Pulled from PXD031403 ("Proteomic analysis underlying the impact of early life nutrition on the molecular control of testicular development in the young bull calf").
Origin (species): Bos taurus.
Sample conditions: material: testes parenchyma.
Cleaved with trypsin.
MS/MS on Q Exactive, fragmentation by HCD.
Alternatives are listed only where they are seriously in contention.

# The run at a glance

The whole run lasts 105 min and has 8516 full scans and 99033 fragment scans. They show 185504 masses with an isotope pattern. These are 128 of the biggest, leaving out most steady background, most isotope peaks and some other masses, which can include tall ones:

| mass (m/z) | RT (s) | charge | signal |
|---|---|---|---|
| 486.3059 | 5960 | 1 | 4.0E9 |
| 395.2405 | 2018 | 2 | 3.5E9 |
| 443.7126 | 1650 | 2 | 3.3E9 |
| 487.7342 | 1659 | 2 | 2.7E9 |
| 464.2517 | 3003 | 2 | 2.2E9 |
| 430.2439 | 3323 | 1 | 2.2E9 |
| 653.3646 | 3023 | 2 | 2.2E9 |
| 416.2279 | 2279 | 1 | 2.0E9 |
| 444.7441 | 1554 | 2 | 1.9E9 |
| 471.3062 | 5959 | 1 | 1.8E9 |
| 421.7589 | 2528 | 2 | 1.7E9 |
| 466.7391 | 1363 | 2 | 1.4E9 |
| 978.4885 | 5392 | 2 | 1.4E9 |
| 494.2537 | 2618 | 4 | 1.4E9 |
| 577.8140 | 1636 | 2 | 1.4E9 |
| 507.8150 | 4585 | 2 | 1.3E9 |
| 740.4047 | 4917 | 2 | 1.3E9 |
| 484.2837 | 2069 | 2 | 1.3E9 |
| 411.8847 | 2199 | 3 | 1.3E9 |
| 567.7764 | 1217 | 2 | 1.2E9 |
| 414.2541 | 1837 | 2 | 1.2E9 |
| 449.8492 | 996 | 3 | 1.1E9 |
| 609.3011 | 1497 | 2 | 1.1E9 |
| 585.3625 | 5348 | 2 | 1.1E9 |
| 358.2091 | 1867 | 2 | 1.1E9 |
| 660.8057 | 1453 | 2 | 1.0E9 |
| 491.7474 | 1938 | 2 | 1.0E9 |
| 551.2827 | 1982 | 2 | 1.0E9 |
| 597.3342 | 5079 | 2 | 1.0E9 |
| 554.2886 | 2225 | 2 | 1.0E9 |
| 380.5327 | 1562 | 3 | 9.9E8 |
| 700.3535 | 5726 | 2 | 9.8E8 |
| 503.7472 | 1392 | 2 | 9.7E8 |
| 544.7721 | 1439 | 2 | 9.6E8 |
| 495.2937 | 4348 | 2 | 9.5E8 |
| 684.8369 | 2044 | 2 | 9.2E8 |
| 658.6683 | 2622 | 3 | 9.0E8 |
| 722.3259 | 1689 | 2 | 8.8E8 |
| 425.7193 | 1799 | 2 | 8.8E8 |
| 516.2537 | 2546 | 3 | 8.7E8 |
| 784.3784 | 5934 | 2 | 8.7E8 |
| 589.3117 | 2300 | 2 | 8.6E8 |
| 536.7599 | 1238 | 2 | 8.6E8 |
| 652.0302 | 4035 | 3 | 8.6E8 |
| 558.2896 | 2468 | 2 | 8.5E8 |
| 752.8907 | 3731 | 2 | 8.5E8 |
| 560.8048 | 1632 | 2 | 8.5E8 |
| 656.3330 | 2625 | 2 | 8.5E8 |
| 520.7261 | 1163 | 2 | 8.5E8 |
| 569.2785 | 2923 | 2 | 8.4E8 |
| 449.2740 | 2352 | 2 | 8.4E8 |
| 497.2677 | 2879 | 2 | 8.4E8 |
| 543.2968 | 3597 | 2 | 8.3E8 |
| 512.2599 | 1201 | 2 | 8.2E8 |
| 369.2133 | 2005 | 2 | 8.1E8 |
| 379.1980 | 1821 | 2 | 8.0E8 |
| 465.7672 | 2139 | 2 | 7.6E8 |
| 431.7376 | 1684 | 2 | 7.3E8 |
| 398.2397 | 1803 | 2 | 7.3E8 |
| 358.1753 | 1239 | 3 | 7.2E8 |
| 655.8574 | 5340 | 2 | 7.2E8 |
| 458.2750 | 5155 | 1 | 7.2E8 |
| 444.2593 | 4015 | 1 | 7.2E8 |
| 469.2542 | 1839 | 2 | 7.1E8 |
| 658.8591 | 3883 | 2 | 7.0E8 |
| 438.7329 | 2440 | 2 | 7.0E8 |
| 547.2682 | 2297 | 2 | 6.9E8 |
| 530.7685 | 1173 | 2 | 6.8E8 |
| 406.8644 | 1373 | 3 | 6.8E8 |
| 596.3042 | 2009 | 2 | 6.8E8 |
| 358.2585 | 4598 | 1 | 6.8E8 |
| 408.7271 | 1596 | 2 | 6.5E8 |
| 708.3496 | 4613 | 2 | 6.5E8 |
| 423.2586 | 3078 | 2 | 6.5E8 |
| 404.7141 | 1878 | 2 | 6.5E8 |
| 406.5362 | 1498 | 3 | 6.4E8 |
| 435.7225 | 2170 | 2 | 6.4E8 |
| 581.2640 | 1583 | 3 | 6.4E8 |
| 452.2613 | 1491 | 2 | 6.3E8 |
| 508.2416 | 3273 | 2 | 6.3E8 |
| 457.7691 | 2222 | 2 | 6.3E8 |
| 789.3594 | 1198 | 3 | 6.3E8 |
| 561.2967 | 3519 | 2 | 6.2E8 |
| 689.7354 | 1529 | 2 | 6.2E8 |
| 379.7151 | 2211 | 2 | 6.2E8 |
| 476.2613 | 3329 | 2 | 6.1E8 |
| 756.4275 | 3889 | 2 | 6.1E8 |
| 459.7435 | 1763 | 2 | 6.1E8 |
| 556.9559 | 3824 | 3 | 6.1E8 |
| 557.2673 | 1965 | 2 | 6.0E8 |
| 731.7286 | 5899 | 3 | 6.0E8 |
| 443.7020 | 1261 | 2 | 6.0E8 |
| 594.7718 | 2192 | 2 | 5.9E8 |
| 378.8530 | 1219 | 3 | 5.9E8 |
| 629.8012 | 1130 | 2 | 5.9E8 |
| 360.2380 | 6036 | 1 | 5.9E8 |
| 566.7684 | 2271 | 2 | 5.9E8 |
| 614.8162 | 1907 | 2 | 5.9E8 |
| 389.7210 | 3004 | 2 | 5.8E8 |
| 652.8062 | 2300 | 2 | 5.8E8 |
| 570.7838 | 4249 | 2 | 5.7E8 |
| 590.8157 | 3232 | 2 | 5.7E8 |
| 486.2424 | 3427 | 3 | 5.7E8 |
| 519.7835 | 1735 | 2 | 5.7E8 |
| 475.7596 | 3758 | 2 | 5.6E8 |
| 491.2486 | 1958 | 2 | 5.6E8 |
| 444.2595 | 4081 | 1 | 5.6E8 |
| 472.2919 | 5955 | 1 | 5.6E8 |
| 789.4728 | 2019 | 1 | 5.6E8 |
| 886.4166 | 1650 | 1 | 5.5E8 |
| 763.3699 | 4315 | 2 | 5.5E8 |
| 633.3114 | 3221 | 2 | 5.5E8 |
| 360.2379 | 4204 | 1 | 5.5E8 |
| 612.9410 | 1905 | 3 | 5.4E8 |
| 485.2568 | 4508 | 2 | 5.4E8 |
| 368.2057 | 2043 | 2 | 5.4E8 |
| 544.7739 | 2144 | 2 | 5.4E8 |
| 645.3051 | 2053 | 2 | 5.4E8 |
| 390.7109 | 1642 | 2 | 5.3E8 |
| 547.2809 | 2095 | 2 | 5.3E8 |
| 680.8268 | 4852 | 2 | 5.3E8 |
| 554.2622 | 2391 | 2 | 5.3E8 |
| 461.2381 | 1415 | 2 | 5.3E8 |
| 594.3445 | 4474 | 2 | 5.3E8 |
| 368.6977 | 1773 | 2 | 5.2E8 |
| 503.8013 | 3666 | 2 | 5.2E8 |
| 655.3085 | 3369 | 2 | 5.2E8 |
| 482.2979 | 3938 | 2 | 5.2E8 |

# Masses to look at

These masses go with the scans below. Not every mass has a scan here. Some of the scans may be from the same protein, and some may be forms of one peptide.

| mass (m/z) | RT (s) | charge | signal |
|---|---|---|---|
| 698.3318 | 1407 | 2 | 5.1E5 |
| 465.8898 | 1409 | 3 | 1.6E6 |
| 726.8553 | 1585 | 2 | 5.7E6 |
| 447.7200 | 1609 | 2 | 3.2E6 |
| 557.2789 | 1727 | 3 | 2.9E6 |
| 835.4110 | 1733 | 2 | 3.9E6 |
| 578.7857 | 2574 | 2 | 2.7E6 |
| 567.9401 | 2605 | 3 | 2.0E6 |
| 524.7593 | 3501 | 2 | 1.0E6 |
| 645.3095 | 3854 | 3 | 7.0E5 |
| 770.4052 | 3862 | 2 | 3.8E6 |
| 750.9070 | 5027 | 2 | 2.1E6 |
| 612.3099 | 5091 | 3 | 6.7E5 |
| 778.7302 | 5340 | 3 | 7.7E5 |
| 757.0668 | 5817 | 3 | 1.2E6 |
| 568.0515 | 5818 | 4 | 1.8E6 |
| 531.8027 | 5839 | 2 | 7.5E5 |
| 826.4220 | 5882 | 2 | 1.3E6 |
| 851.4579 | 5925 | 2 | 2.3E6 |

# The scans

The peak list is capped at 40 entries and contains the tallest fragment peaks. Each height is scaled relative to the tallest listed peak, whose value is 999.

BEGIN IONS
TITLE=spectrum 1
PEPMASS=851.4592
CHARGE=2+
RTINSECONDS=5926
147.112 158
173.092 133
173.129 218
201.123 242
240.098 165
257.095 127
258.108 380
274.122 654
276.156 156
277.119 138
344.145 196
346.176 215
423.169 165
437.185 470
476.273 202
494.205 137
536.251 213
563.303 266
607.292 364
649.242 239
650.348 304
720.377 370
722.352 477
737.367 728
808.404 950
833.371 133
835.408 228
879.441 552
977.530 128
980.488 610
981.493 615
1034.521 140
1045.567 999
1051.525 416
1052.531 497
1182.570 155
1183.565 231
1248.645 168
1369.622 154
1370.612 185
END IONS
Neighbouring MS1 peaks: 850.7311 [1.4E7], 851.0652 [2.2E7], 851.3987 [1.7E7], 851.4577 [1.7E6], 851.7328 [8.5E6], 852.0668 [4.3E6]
Proposed sequence: TVVEDLPLLPFSESR
Confidence: 60%
Source protein: E3 ubiquitin-protein ligase RNF213 (LOC509283, A0A3Q1LV49), if the peptide is right
Fragment matches: 173.129 a(2), 201.123 b(2), 607.292 y(5)-H2O, 722.352 y(6), 1045.567 y(9)
Probable second peptide in the scan: LC[+57.0215]YVALDFEQEMATAASSSSLEK (3+), giving 147.112 y(1), 274.122 b(2), 276.156 y(2), 437.185 b(3), 476.273 y(4), 536.251 b(4), 563.303 y(5), 720.377 b(6), 737.367 y(7), 808.404 y(8), 879.441 y(9), 980.488 y(10), 1051.525 y(11), 1182.570 y(12)

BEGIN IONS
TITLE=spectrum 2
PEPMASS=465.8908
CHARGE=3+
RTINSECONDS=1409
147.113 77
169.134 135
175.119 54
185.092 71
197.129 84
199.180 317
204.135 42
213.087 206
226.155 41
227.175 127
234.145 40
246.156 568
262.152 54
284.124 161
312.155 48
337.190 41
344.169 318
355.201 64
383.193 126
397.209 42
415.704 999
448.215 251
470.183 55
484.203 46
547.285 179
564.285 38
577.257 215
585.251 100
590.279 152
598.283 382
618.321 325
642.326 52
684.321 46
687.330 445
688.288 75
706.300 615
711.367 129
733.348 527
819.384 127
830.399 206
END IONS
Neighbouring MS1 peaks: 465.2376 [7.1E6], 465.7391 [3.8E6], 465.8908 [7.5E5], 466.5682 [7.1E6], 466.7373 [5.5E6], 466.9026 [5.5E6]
Proposed sequence: VHGGTTADM[+15.9949]IYSK
Confidence: 90%
Source protein: E3 ubiquitin-protein ligase RNF213 (LOC509283, A0A3Q1LV49)
Fragment matches: 147.113 y(1), 234.145 y(2), 397.209 y(3)
Probable second peptide in the scan: VPDAVSDAR (2+), giving 175.119 y(1), 197.129 b(2), 246.156 y(2), 312.155 b(3), 383.193 b(4), 448.215 y(4), 547.285 y(5), 618.321 y(6), 684.321 b(7), 733.348 y(7), 830.399 y(8)

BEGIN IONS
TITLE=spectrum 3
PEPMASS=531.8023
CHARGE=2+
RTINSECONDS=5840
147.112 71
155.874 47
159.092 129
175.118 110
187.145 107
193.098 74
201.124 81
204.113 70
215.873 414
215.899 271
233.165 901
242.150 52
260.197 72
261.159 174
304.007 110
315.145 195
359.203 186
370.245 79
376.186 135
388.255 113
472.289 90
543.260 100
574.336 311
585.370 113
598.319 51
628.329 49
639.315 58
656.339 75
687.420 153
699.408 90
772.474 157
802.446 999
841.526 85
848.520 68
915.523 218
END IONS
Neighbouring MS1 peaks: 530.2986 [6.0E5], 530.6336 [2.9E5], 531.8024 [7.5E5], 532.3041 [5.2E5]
Proposed sequence: FLDIWQLK
Confidence: 99%
Source protein: E3 ubiquitin-protein ligase RNF213 (LOC509283, A0A3Q1LV49)
Fragment matches: 147.112 y(1), 159.092 W immonium, 233.165 a(2), 242.150 int(QL), 260.197 y(2), 261.159 b(2), 315.145 int(WQ), 370.245 y(3)-H2O, 376.186 b(3), 388.255 y(3), 574.336 y(4), 687.420 y(5), 802.446 y(6), 915.523 y(7)

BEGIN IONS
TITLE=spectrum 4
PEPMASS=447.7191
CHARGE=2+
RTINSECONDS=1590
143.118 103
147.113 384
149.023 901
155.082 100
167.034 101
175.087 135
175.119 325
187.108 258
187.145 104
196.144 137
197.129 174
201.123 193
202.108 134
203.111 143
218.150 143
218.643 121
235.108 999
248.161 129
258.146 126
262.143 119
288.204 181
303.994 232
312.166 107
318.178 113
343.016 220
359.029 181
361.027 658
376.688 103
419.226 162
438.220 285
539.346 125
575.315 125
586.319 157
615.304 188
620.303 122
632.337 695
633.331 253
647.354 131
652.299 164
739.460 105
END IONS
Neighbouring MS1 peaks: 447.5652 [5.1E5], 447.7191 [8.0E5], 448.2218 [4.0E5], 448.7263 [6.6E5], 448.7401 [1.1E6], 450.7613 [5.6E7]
Proposed sequence: DFGGVTNGK
Confidence: 99%
Source protein: Complex I assembly factor ACAD9, mitochondrial (ACAD9, A0A3Q1MP25)
Fragment matches: 147.113 y(1), 187.108 y(2)-NH3, 235.108 a(2), 258.146 int(GVT), 318.178 y(3), 419.226 y(4), 575.315 y(6), 615.304 y(7)-NH3, 632.337 y(7)

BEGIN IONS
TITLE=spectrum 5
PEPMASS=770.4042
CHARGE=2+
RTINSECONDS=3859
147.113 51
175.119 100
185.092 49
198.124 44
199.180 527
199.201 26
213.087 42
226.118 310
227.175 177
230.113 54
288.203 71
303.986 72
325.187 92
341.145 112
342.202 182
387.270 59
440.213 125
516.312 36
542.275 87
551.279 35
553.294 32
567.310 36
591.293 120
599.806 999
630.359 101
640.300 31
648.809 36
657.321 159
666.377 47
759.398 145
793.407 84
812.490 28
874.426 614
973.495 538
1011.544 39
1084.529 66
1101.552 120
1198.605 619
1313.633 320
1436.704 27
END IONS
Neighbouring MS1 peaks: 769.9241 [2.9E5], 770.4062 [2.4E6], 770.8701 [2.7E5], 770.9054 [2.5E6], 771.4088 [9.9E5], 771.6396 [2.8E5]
Proposed sequence: LIDPQVDENEVLR
Confidence: 99%
Source protein: E3 ubiquitin-protein ligase RNF213 (LOC509283, A0A3Q1LV49)
Fragment matches: 175.119 y(1), 185.092 int(DP-CO), 198.124 int(PQ-CO), 199.180 a(2), 213.087 int(DP), 226.118 int(PQ), 227.175 b(2), 288.203 y(2), 325.187 int(PQV), 341.145 int(DPQ), 342.202 b(3), 387.270 y(3), 440.213 int(DPQV), 516.312 y(4), 542.275 y(9)-H2O++, 551.279 y(9)++, 567.310 b(5), 591.293 y(10)-NH3++, 599.806 y(10)++, 630.359 y(5), 648.809 y(11)-NH3++, 657.321 y(11)++, 666.377 b(6), 759.398 y(6), 874.426 y(7), 973.495 y(8), 1084.529 y(9)-NH3, 1101.552 y(9), 1198.605 y(10), 1313.633 y(11)

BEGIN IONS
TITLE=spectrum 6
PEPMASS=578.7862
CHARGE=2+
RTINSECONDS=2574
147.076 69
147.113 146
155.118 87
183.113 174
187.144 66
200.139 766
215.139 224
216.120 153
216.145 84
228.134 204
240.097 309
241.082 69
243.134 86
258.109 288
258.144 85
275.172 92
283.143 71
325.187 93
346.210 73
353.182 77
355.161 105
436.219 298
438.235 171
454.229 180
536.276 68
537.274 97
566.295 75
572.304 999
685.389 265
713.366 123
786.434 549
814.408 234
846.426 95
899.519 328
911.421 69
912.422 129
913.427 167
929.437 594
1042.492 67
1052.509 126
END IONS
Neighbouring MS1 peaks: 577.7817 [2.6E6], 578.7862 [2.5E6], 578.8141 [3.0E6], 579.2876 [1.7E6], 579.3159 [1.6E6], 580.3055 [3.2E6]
Proposed sequence: NLDTFQYQK
Confidence: 99%
Source protein: E3 ubiquitin-protein ligase RNF213 (LOC509283, A0A3Q1LV49)
Fragment matches: 147.113 y(1), 200.139 a(2), 228.134 b(2), 258.144 y(2)-NH3, 275.172 y(2), 438.235 y(3), 566.295 y(4), 713.366 y(5), 814.408 y(6), 911.421 y(7)-H2O, 929.437 y(7)
Probable second peptide in the scan: EQITLPEQAK (2+), giving 258.109 b(2), 346.210 y(3), 572.304 y(5), 685.389 y(6), 786.434 y(7), 899.519 y(8)

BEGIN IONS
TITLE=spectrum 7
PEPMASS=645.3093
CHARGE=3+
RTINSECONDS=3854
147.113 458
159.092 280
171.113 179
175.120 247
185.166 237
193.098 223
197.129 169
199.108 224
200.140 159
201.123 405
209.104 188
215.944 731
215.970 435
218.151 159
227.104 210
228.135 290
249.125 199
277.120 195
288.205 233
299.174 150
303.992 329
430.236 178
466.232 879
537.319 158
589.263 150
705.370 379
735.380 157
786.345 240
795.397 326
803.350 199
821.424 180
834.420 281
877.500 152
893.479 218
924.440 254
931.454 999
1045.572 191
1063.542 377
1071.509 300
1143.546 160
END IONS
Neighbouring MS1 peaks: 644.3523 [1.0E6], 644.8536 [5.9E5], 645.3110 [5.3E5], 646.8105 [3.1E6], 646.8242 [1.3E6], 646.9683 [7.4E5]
Proposed sequence: WTTHYNLSPEVQEMAK
Confidence: 90%
Source protein: E3 ubiquitin-protein ligase RNF213 (LOC509283, A0A3Q1LV49)
Fragment matches: 147.113 y(1), 159.092 W immonium, 200.140 y(2)-H2O, 201.123 y(2)-NH3, 218.151 y(2), 466.232 y(8)++, 589.263 y(5)-NH3, 705.370 y(6), 803.350 b(6), 931.454 y(8)

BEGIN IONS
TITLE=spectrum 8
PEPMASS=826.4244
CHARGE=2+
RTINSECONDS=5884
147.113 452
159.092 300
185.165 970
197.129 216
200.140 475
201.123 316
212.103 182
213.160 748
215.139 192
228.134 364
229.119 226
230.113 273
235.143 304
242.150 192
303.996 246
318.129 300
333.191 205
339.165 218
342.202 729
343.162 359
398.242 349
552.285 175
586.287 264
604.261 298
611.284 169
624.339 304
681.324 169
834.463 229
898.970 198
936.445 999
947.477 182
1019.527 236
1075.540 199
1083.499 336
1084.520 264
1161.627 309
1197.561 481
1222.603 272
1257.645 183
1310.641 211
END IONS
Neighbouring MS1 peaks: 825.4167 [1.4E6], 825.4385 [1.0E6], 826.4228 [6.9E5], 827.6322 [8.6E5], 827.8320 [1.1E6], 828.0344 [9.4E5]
Proposed sequence: LVEINFPVEYDWK
Confidence: 99%
Source protein: E3 ubiquitin-protein ligase RNF213 (LOC509283, A0A3Q1LV49)
Fragment matches: 147.113 y(1), 159.092 W immonium, 185.165 a(2), 197.129 int(PV), 200.140 int(IN-CO), 201.123 int(VE-CO), 213.160 b(2), 228.134 int(IN), 229.119 int(VE), 333.191 y(2), 342.202 b(3), 604.261 int(PVEYD), 611.284 y(4), 936.445 y(7), 1083.499 y(8), 1197.561 y(9), 1310.641 y(10)

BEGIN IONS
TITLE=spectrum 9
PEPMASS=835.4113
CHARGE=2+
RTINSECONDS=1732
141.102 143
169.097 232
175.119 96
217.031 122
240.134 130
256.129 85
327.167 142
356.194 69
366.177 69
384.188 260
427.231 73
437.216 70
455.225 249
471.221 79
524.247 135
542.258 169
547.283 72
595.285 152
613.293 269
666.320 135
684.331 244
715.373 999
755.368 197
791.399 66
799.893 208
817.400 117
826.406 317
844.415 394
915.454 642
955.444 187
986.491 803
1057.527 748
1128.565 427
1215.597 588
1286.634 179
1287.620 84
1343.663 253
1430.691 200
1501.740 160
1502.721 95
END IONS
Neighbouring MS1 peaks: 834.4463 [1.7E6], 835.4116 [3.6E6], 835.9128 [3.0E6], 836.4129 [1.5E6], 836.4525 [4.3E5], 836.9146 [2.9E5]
Proposed sequence: APASGASAAAAEPAGSVER
Confidence: 99%
Source protein: E3 ubiquitin-protein ligase RNF213 (LOC509283, A0A3Q1LV49)
Fragment matches: 141.102 a(2), 169.097 b(2), 175.119 y(1), 240.134 b(3), 256.129 int(PAS), 327.167 b(4), 356.194 a(5), 366.177 b(5)-H2O, 384.188 b(5), 427.231 a(6), 437.216 b(6)-H2O, 455.225 b(6), 471.221 int(PASGAS), 524.247 b(7)-H2O, 542.258 b(7), 547.283 y(5), 595.285 b(8)-H2O, 613.293 b(8), 666.320 b(9)-H2O, 684.331 b(9), 715.373 y(7), 755.368 b(10), 799.893 y(18)++, 826.406 b(11), 844.415 y(8), 915.454 y(9), 955.444 b(12), 986.491 y(10), 1057.527 y(11), 1128.565 y(12), 1215.597 y(13), 1286.634 y(14), 1343.663 y(15), 1430.691 y(16)

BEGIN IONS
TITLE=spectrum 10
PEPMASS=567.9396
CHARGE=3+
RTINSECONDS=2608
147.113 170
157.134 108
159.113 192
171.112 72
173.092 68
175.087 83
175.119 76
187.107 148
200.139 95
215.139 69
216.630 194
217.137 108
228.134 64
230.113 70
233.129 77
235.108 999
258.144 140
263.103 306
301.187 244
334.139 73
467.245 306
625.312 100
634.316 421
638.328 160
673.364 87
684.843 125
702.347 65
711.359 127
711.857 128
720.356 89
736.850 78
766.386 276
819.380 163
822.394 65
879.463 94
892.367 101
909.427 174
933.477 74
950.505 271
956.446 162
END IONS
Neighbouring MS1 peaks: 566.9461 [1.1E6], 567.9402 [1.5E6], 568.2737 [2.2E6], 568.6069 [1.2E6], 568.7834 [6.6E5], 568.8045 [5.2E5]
Proposed sequence: DFATPTLHTSDQSPGK
Confidence: 90%
Source protein: E3 ubiquitin-protein ligase RNF213 (LOC509283, A0A3Q1LV49)
Fragment matches: 147.113 y(1), 173.092 int(AT), 187.107 y(2)-NH3, 215.139 int(TL), 235.108 a(2), 263.103 b(2), 301.187 y(3), 334.139 b(3), 625.312 y(12)-H2O++, 634.316 y(12)++, 684.843 y(13)++, 711.359 y(14)-H2O++, 711.857 y(14)-H2O++ isotope, 720.356 y(14)++, 819.380 y(8), 956.446 y(9)
Probable second peptide in the scan: SVAIQSQFTR (2+), giving 175.119 y(1), 258.144 b(3), 638.328 y(5), 766.386 y(6), 879.463 y(7), 950.505 y(8)

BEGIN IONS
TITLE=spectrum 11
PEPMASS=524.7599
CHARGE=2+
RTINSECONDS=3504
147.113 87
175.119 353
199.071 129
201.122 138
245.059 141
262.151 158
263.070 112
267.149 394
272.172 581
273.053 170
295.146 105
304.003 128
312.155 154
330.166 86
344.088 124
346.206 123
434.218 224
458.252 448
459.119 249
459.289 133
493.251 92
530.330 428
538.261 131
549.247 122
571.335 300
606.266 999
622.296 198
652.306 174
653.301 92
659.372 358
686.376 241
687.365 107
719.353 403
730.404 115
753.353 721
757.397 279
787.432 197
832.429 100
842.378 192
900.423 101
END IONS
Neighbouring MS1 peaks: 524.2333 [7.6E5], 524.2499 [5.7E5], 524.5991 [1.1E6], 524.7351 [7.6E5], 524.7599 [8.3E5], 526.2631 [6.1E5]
Proposed sequence: ESLLGDMAGR
Confidence: 99%
Source protein: E3 ubiquitin-protein ligase RNF213 (LOC509283, A0A3Q1LV49)
Fragment matches: 175.119 y(1), 199.071 b(2)-H2O, 312.155 b(3)-H2O, 330.166 b(3), 434.218 y(4), 549.247 y(5), 606.266 y(6), 719.353 y(7), 832.429 y(8)
Probable second peptide in the scan: FFTNFESR (2+), giving 262.151 y(2), 295.146 b(2), 538.261 y(4), 652.306 y(5), 753.353 y(6), 900.423 y(7)

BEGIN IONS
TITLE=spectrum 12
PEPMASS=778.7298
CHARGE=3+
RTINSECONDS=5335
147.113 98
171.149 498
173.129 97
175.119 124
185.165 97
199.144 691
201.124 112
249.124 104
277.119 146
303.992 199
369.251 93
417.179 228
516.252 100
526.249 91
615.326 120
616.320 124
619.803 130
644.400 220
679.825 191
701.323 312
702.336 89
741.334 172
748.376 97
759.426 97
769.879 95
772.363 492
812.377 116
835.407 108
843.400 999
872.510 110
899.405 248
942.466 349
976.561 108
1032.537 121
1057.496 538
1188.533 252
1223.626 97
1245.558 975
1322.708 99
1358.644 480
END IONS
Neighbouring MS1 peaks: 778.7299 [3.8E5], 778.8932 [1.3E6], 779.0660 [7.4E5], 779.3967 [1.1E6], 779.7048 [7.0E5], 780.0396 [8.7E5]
Proposed sequence: VVQSETHVITEVLSASQGFM[+15.9949]R
Confidence: 90%
Source protein: E3 ubiquitin-protein ligase RNF213 (LOC509283, A0A3Q1LV49)
Fragment matches: 171.149 a(2), 175.119 y(1), 199.144 b(2), 526.249 y(4), 741.334 y(6), 748.376 y(7)-CH4SO, 812.377 y(7), 835.407 y(8)-CH4SO, 899.405 y(8), 1223.626 b(11), 1322.708 b(12)
Probable second peptide in the scan: VVIGMDVAASEFYR (2+), giving 369.251 b(4), 701.323 y(5), 772.363 y(6), 843.400 y(7), 942.466 y(8), 1057.496 y(9), 1188.533 y(10), 1245.558 y(11), 1358.644 y(12)

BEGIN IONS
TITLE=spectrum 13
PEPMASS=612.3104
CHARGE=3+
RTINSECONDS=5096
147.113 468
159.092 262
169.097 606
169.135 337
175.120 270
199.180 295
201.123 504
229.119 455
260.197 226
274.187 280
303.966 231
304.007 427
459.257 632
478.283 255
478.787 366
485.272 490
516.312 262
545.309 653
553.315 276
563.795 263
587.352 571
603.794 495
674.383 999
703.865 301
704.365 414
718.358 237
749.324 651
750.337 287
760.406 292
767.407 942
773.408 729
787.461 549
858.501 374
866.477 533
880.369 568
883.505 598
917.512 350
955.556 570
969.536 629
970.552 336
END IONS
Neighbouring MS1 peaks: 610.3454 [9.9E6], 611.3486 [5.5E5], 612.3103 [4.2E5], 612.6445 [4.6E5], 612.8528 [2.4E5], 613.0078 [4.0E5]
Proposed sequence: AHTFYEMPALSAEIVR
Confidence: 99%
Source protein: E3 ubiquitin-protein ligase RNF213 (LOC509283, A0A3Q1LV49)
Fragment matches: 175.120 y(1), 274.187 y(2), 478.283 y(9)++, 516.312 y(4), 587.352 y(5), 674.383 y(6), 749.324 b(6), 787.461 y(7), 858.501 y(8), 880.369 b(7), 955.556 y(9)

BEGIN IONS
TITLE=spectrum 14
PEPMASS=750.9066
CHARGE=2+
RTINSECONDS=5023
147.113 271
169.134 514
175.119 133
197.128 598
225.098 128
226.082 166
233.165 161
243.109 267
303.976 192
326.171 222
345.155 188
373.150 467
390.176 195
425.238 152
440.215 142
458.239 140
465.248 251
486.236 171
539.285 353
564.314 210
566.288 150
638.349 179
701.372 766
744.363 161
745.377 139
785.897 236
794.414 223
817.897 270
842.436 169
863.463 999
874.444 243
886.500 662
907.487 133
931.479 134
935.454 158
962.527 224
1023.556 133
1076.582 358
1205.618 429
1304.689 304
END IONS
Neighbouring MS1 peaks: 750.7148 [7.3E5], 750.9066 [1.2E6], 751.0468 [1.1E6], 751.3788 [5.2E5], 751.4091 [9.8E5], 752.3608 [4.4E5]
Proposed sequence: VPVENVLGEVGGGFK
Confidence: 99%
Source protein: Complex I assembly factor ACAD9, mitochondrial (ACAD9, A0A3Q1MP25)
Fragment matches: 147.113 y(1), 169.134 a(2), 197.128 b(2), 326.171 int(PVE), 425.238 b(4), 440.215 int(PVEN), 465.248 y(5), 539.285 b(5), 564.314 y(6), 638.349 b(6), 701.372 y(14)++, 863.463 y(9), 962.527 y(10), 1076.582 y(11), 1205.618 y(12), 1304.689 y(13)

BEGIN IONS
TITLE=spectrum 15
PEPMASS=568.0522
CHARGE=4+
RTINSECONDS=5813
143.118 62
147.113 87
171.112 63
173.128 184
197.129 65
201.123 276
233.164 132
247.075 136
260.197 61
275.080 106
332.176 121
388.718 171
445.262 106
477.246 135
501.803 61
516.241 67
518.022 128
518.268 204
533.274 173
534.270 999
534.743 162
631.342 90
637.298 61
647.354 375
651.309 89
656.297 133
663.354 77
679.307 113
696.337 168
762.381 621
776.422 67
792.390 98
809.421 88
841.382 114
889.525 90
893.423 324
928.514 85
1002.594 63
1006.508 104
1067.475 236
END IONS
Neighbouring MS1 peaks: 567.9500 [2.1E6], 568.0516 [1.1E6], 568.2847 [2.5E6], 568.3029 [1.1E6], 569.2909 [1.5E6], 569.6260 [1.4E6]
Proposed sequence: ISPDTVLHLILPEGQGGHEEK
Confidence: 90%
Source protein: E3 ubiquitin-protein ligase RNF213 (LOC509283, A0A3Q1LV49)
Fragment matches: 147.113 y(1), 173.128 a(2), 201.123 b(2), 518.022 y(19)++++, 518.268 y(19)++++ isotope, 656.297 y(6), 841.382 y(8), 1067.475 y(10)

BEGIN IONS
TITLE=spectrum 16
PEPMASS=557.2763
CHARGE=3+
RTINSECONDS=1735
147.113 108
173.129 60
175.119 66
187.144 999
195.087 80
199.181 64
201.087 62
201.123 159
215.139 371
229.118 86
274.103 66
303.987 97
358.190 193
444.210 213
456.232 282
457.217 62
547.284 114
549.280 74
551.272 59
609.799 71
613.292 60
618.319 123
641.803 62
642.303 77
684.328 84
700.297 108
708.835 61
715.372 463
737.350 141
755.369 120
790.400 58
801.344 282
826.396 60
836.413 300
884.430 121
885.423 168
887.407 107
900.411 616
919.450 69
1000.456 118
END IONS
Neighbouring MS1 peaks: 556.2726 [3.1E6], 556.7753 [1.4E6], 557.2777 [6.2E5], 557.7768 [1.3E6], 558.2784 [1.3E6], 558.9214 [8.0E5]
The same neutral mass as scan 9, at another charge and at about the same time. The peaks in common include scan 9's b(8), b(9), b(10), b(11), y(1), y(5) and y(7).
Proposed sequence: APASGASAAAAEPAGSVER
Confidence: 90%
Source protein: E3 ubiquitin-protein ligase RNF213 (LOC509283, A0A3Q1LV49)
Fragment matches: 175.119 y(1), 358.190 y(7)++, 547.284 y(5), 551.272 precursor-H2O+++, 613.292 b(8), 618.319 y(6), 684.328 b(9), 715.372 y(7), 737.350 b(10)-H2O, 755.369 b(10), 826.396 b(11)

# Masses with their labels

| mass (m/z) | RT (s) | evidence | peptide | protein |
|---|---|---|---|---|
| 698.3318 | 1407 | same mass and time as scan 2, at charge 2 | VHGGTTADM[+15.9949]IYSK | E3 ubiquitin-protein ligase RNF213 (A0A3Q1LV49) |
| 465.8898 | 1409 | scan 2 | VHGGTTADM[+15.9949]IYSK | E3 ubiquitin-protein ligase RNF213 (A0A3Q1LV49) |
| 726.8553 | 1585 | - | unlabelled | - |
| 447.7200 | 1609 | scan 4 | DFGGVTNGK | ACAD9 |
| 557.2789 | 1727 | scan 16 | APASGASAAAAEPAGSVER | E3 ubiquitin-protein ligase RNF213 (A0A3Q1LV49) |
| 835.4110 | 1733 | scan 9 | APASGASAAAAEPAGSVER | E3 ubiquitin-protein ligase RNF213 (A0A3Q1LV49) |
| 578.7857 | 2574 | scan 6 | NLDTFQYQK | E3 ubiquitin-protein ligase RNF213 (A0A3Q1LV49) |
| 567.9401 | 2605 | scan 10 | DFATPTLHTSDQSPGK | E3 ubiquitin-protein ligase RNF213 (A0A3Q1LV49) |
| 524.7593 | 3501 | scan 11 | ESLLGDMAGR | E3 ubiquitin-protein ligase RNF213 (A0A3Q1LV49) |
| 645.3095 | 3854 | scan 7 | WTTHYNLSPEVQEMAK | E3 ubiquitin-protein ligase RNF213 (A0A3Q1LV49) |
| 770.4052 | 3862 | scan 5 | LIDPQVDENEVLR | E3 ubiquitin-protein ligase RNF213 (A0A3Q1LV49) |
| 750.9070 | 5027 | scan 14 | VPVENVLGEVGGGFK | ACAD9 |
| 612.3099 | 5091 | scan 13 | AHTFYEMPALSAEIVR | E3 ubiquitin-protein ligase RNF213 (A0A3Q1LV49) |
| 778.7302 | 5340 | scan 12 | VVQSETHVITEVLSASQGFM[+15.9949]R | E3 ubiquitin-protein ligase RNF213 (A0A3Q1LV49) |
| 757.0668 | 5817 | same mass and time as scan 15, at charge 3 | ISPDTVLHLILPEGQGGHEEK | E3 ubiquitin-protein ligase RNF213 (A0A3Q1LV49) |
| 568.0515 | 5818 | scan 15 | ISPDTVLHLILPEGQGGHEEK | E3 ubiquitin-protein ligase RNF213 (A0A3Q1LV49) |
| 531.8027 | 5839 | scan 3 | FLDIWQLK | E3 ubiquitin-protein ligase RNF213 (A0A3Q1LV49) |
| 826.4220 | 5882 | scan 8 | LVEINFPVEYDWK | E3 ubiquitin-protein ligase RNF213 (A0A3Q1LV49) |
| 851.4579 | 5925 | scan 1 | TVVEDLPLLPFSESR (uncertain) | E3 ubiquitin-protein ligase RNF213 (A0A3Q1LV49), if the peptide is right |

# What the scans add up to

- Scans 2, 3, 5, 6, 7, 8, 9, 10, 11, 12, 13, 15 and 16: 12 peptides of E3 ubiquitin-protein ligase RNF213 (LOC509283, A0A3Q1LV49). These scans cover residues 319-337, 908-923, 992-1014, 1170-1177, 1262-1277, 1598-1618, 2067-2079, 2220-2228, 2302-2317, 2492-2504 and 2648-2668 of its 5229 residues. Scan 1 may belong here too.
- Scans 4 and 14: 2 peptides of Complex I assembly factor ACAD9, mitochondrial (ACAD9, A0A3Q1MP25). These scans cover residues 249-257 and 279-293 of its 620 residues.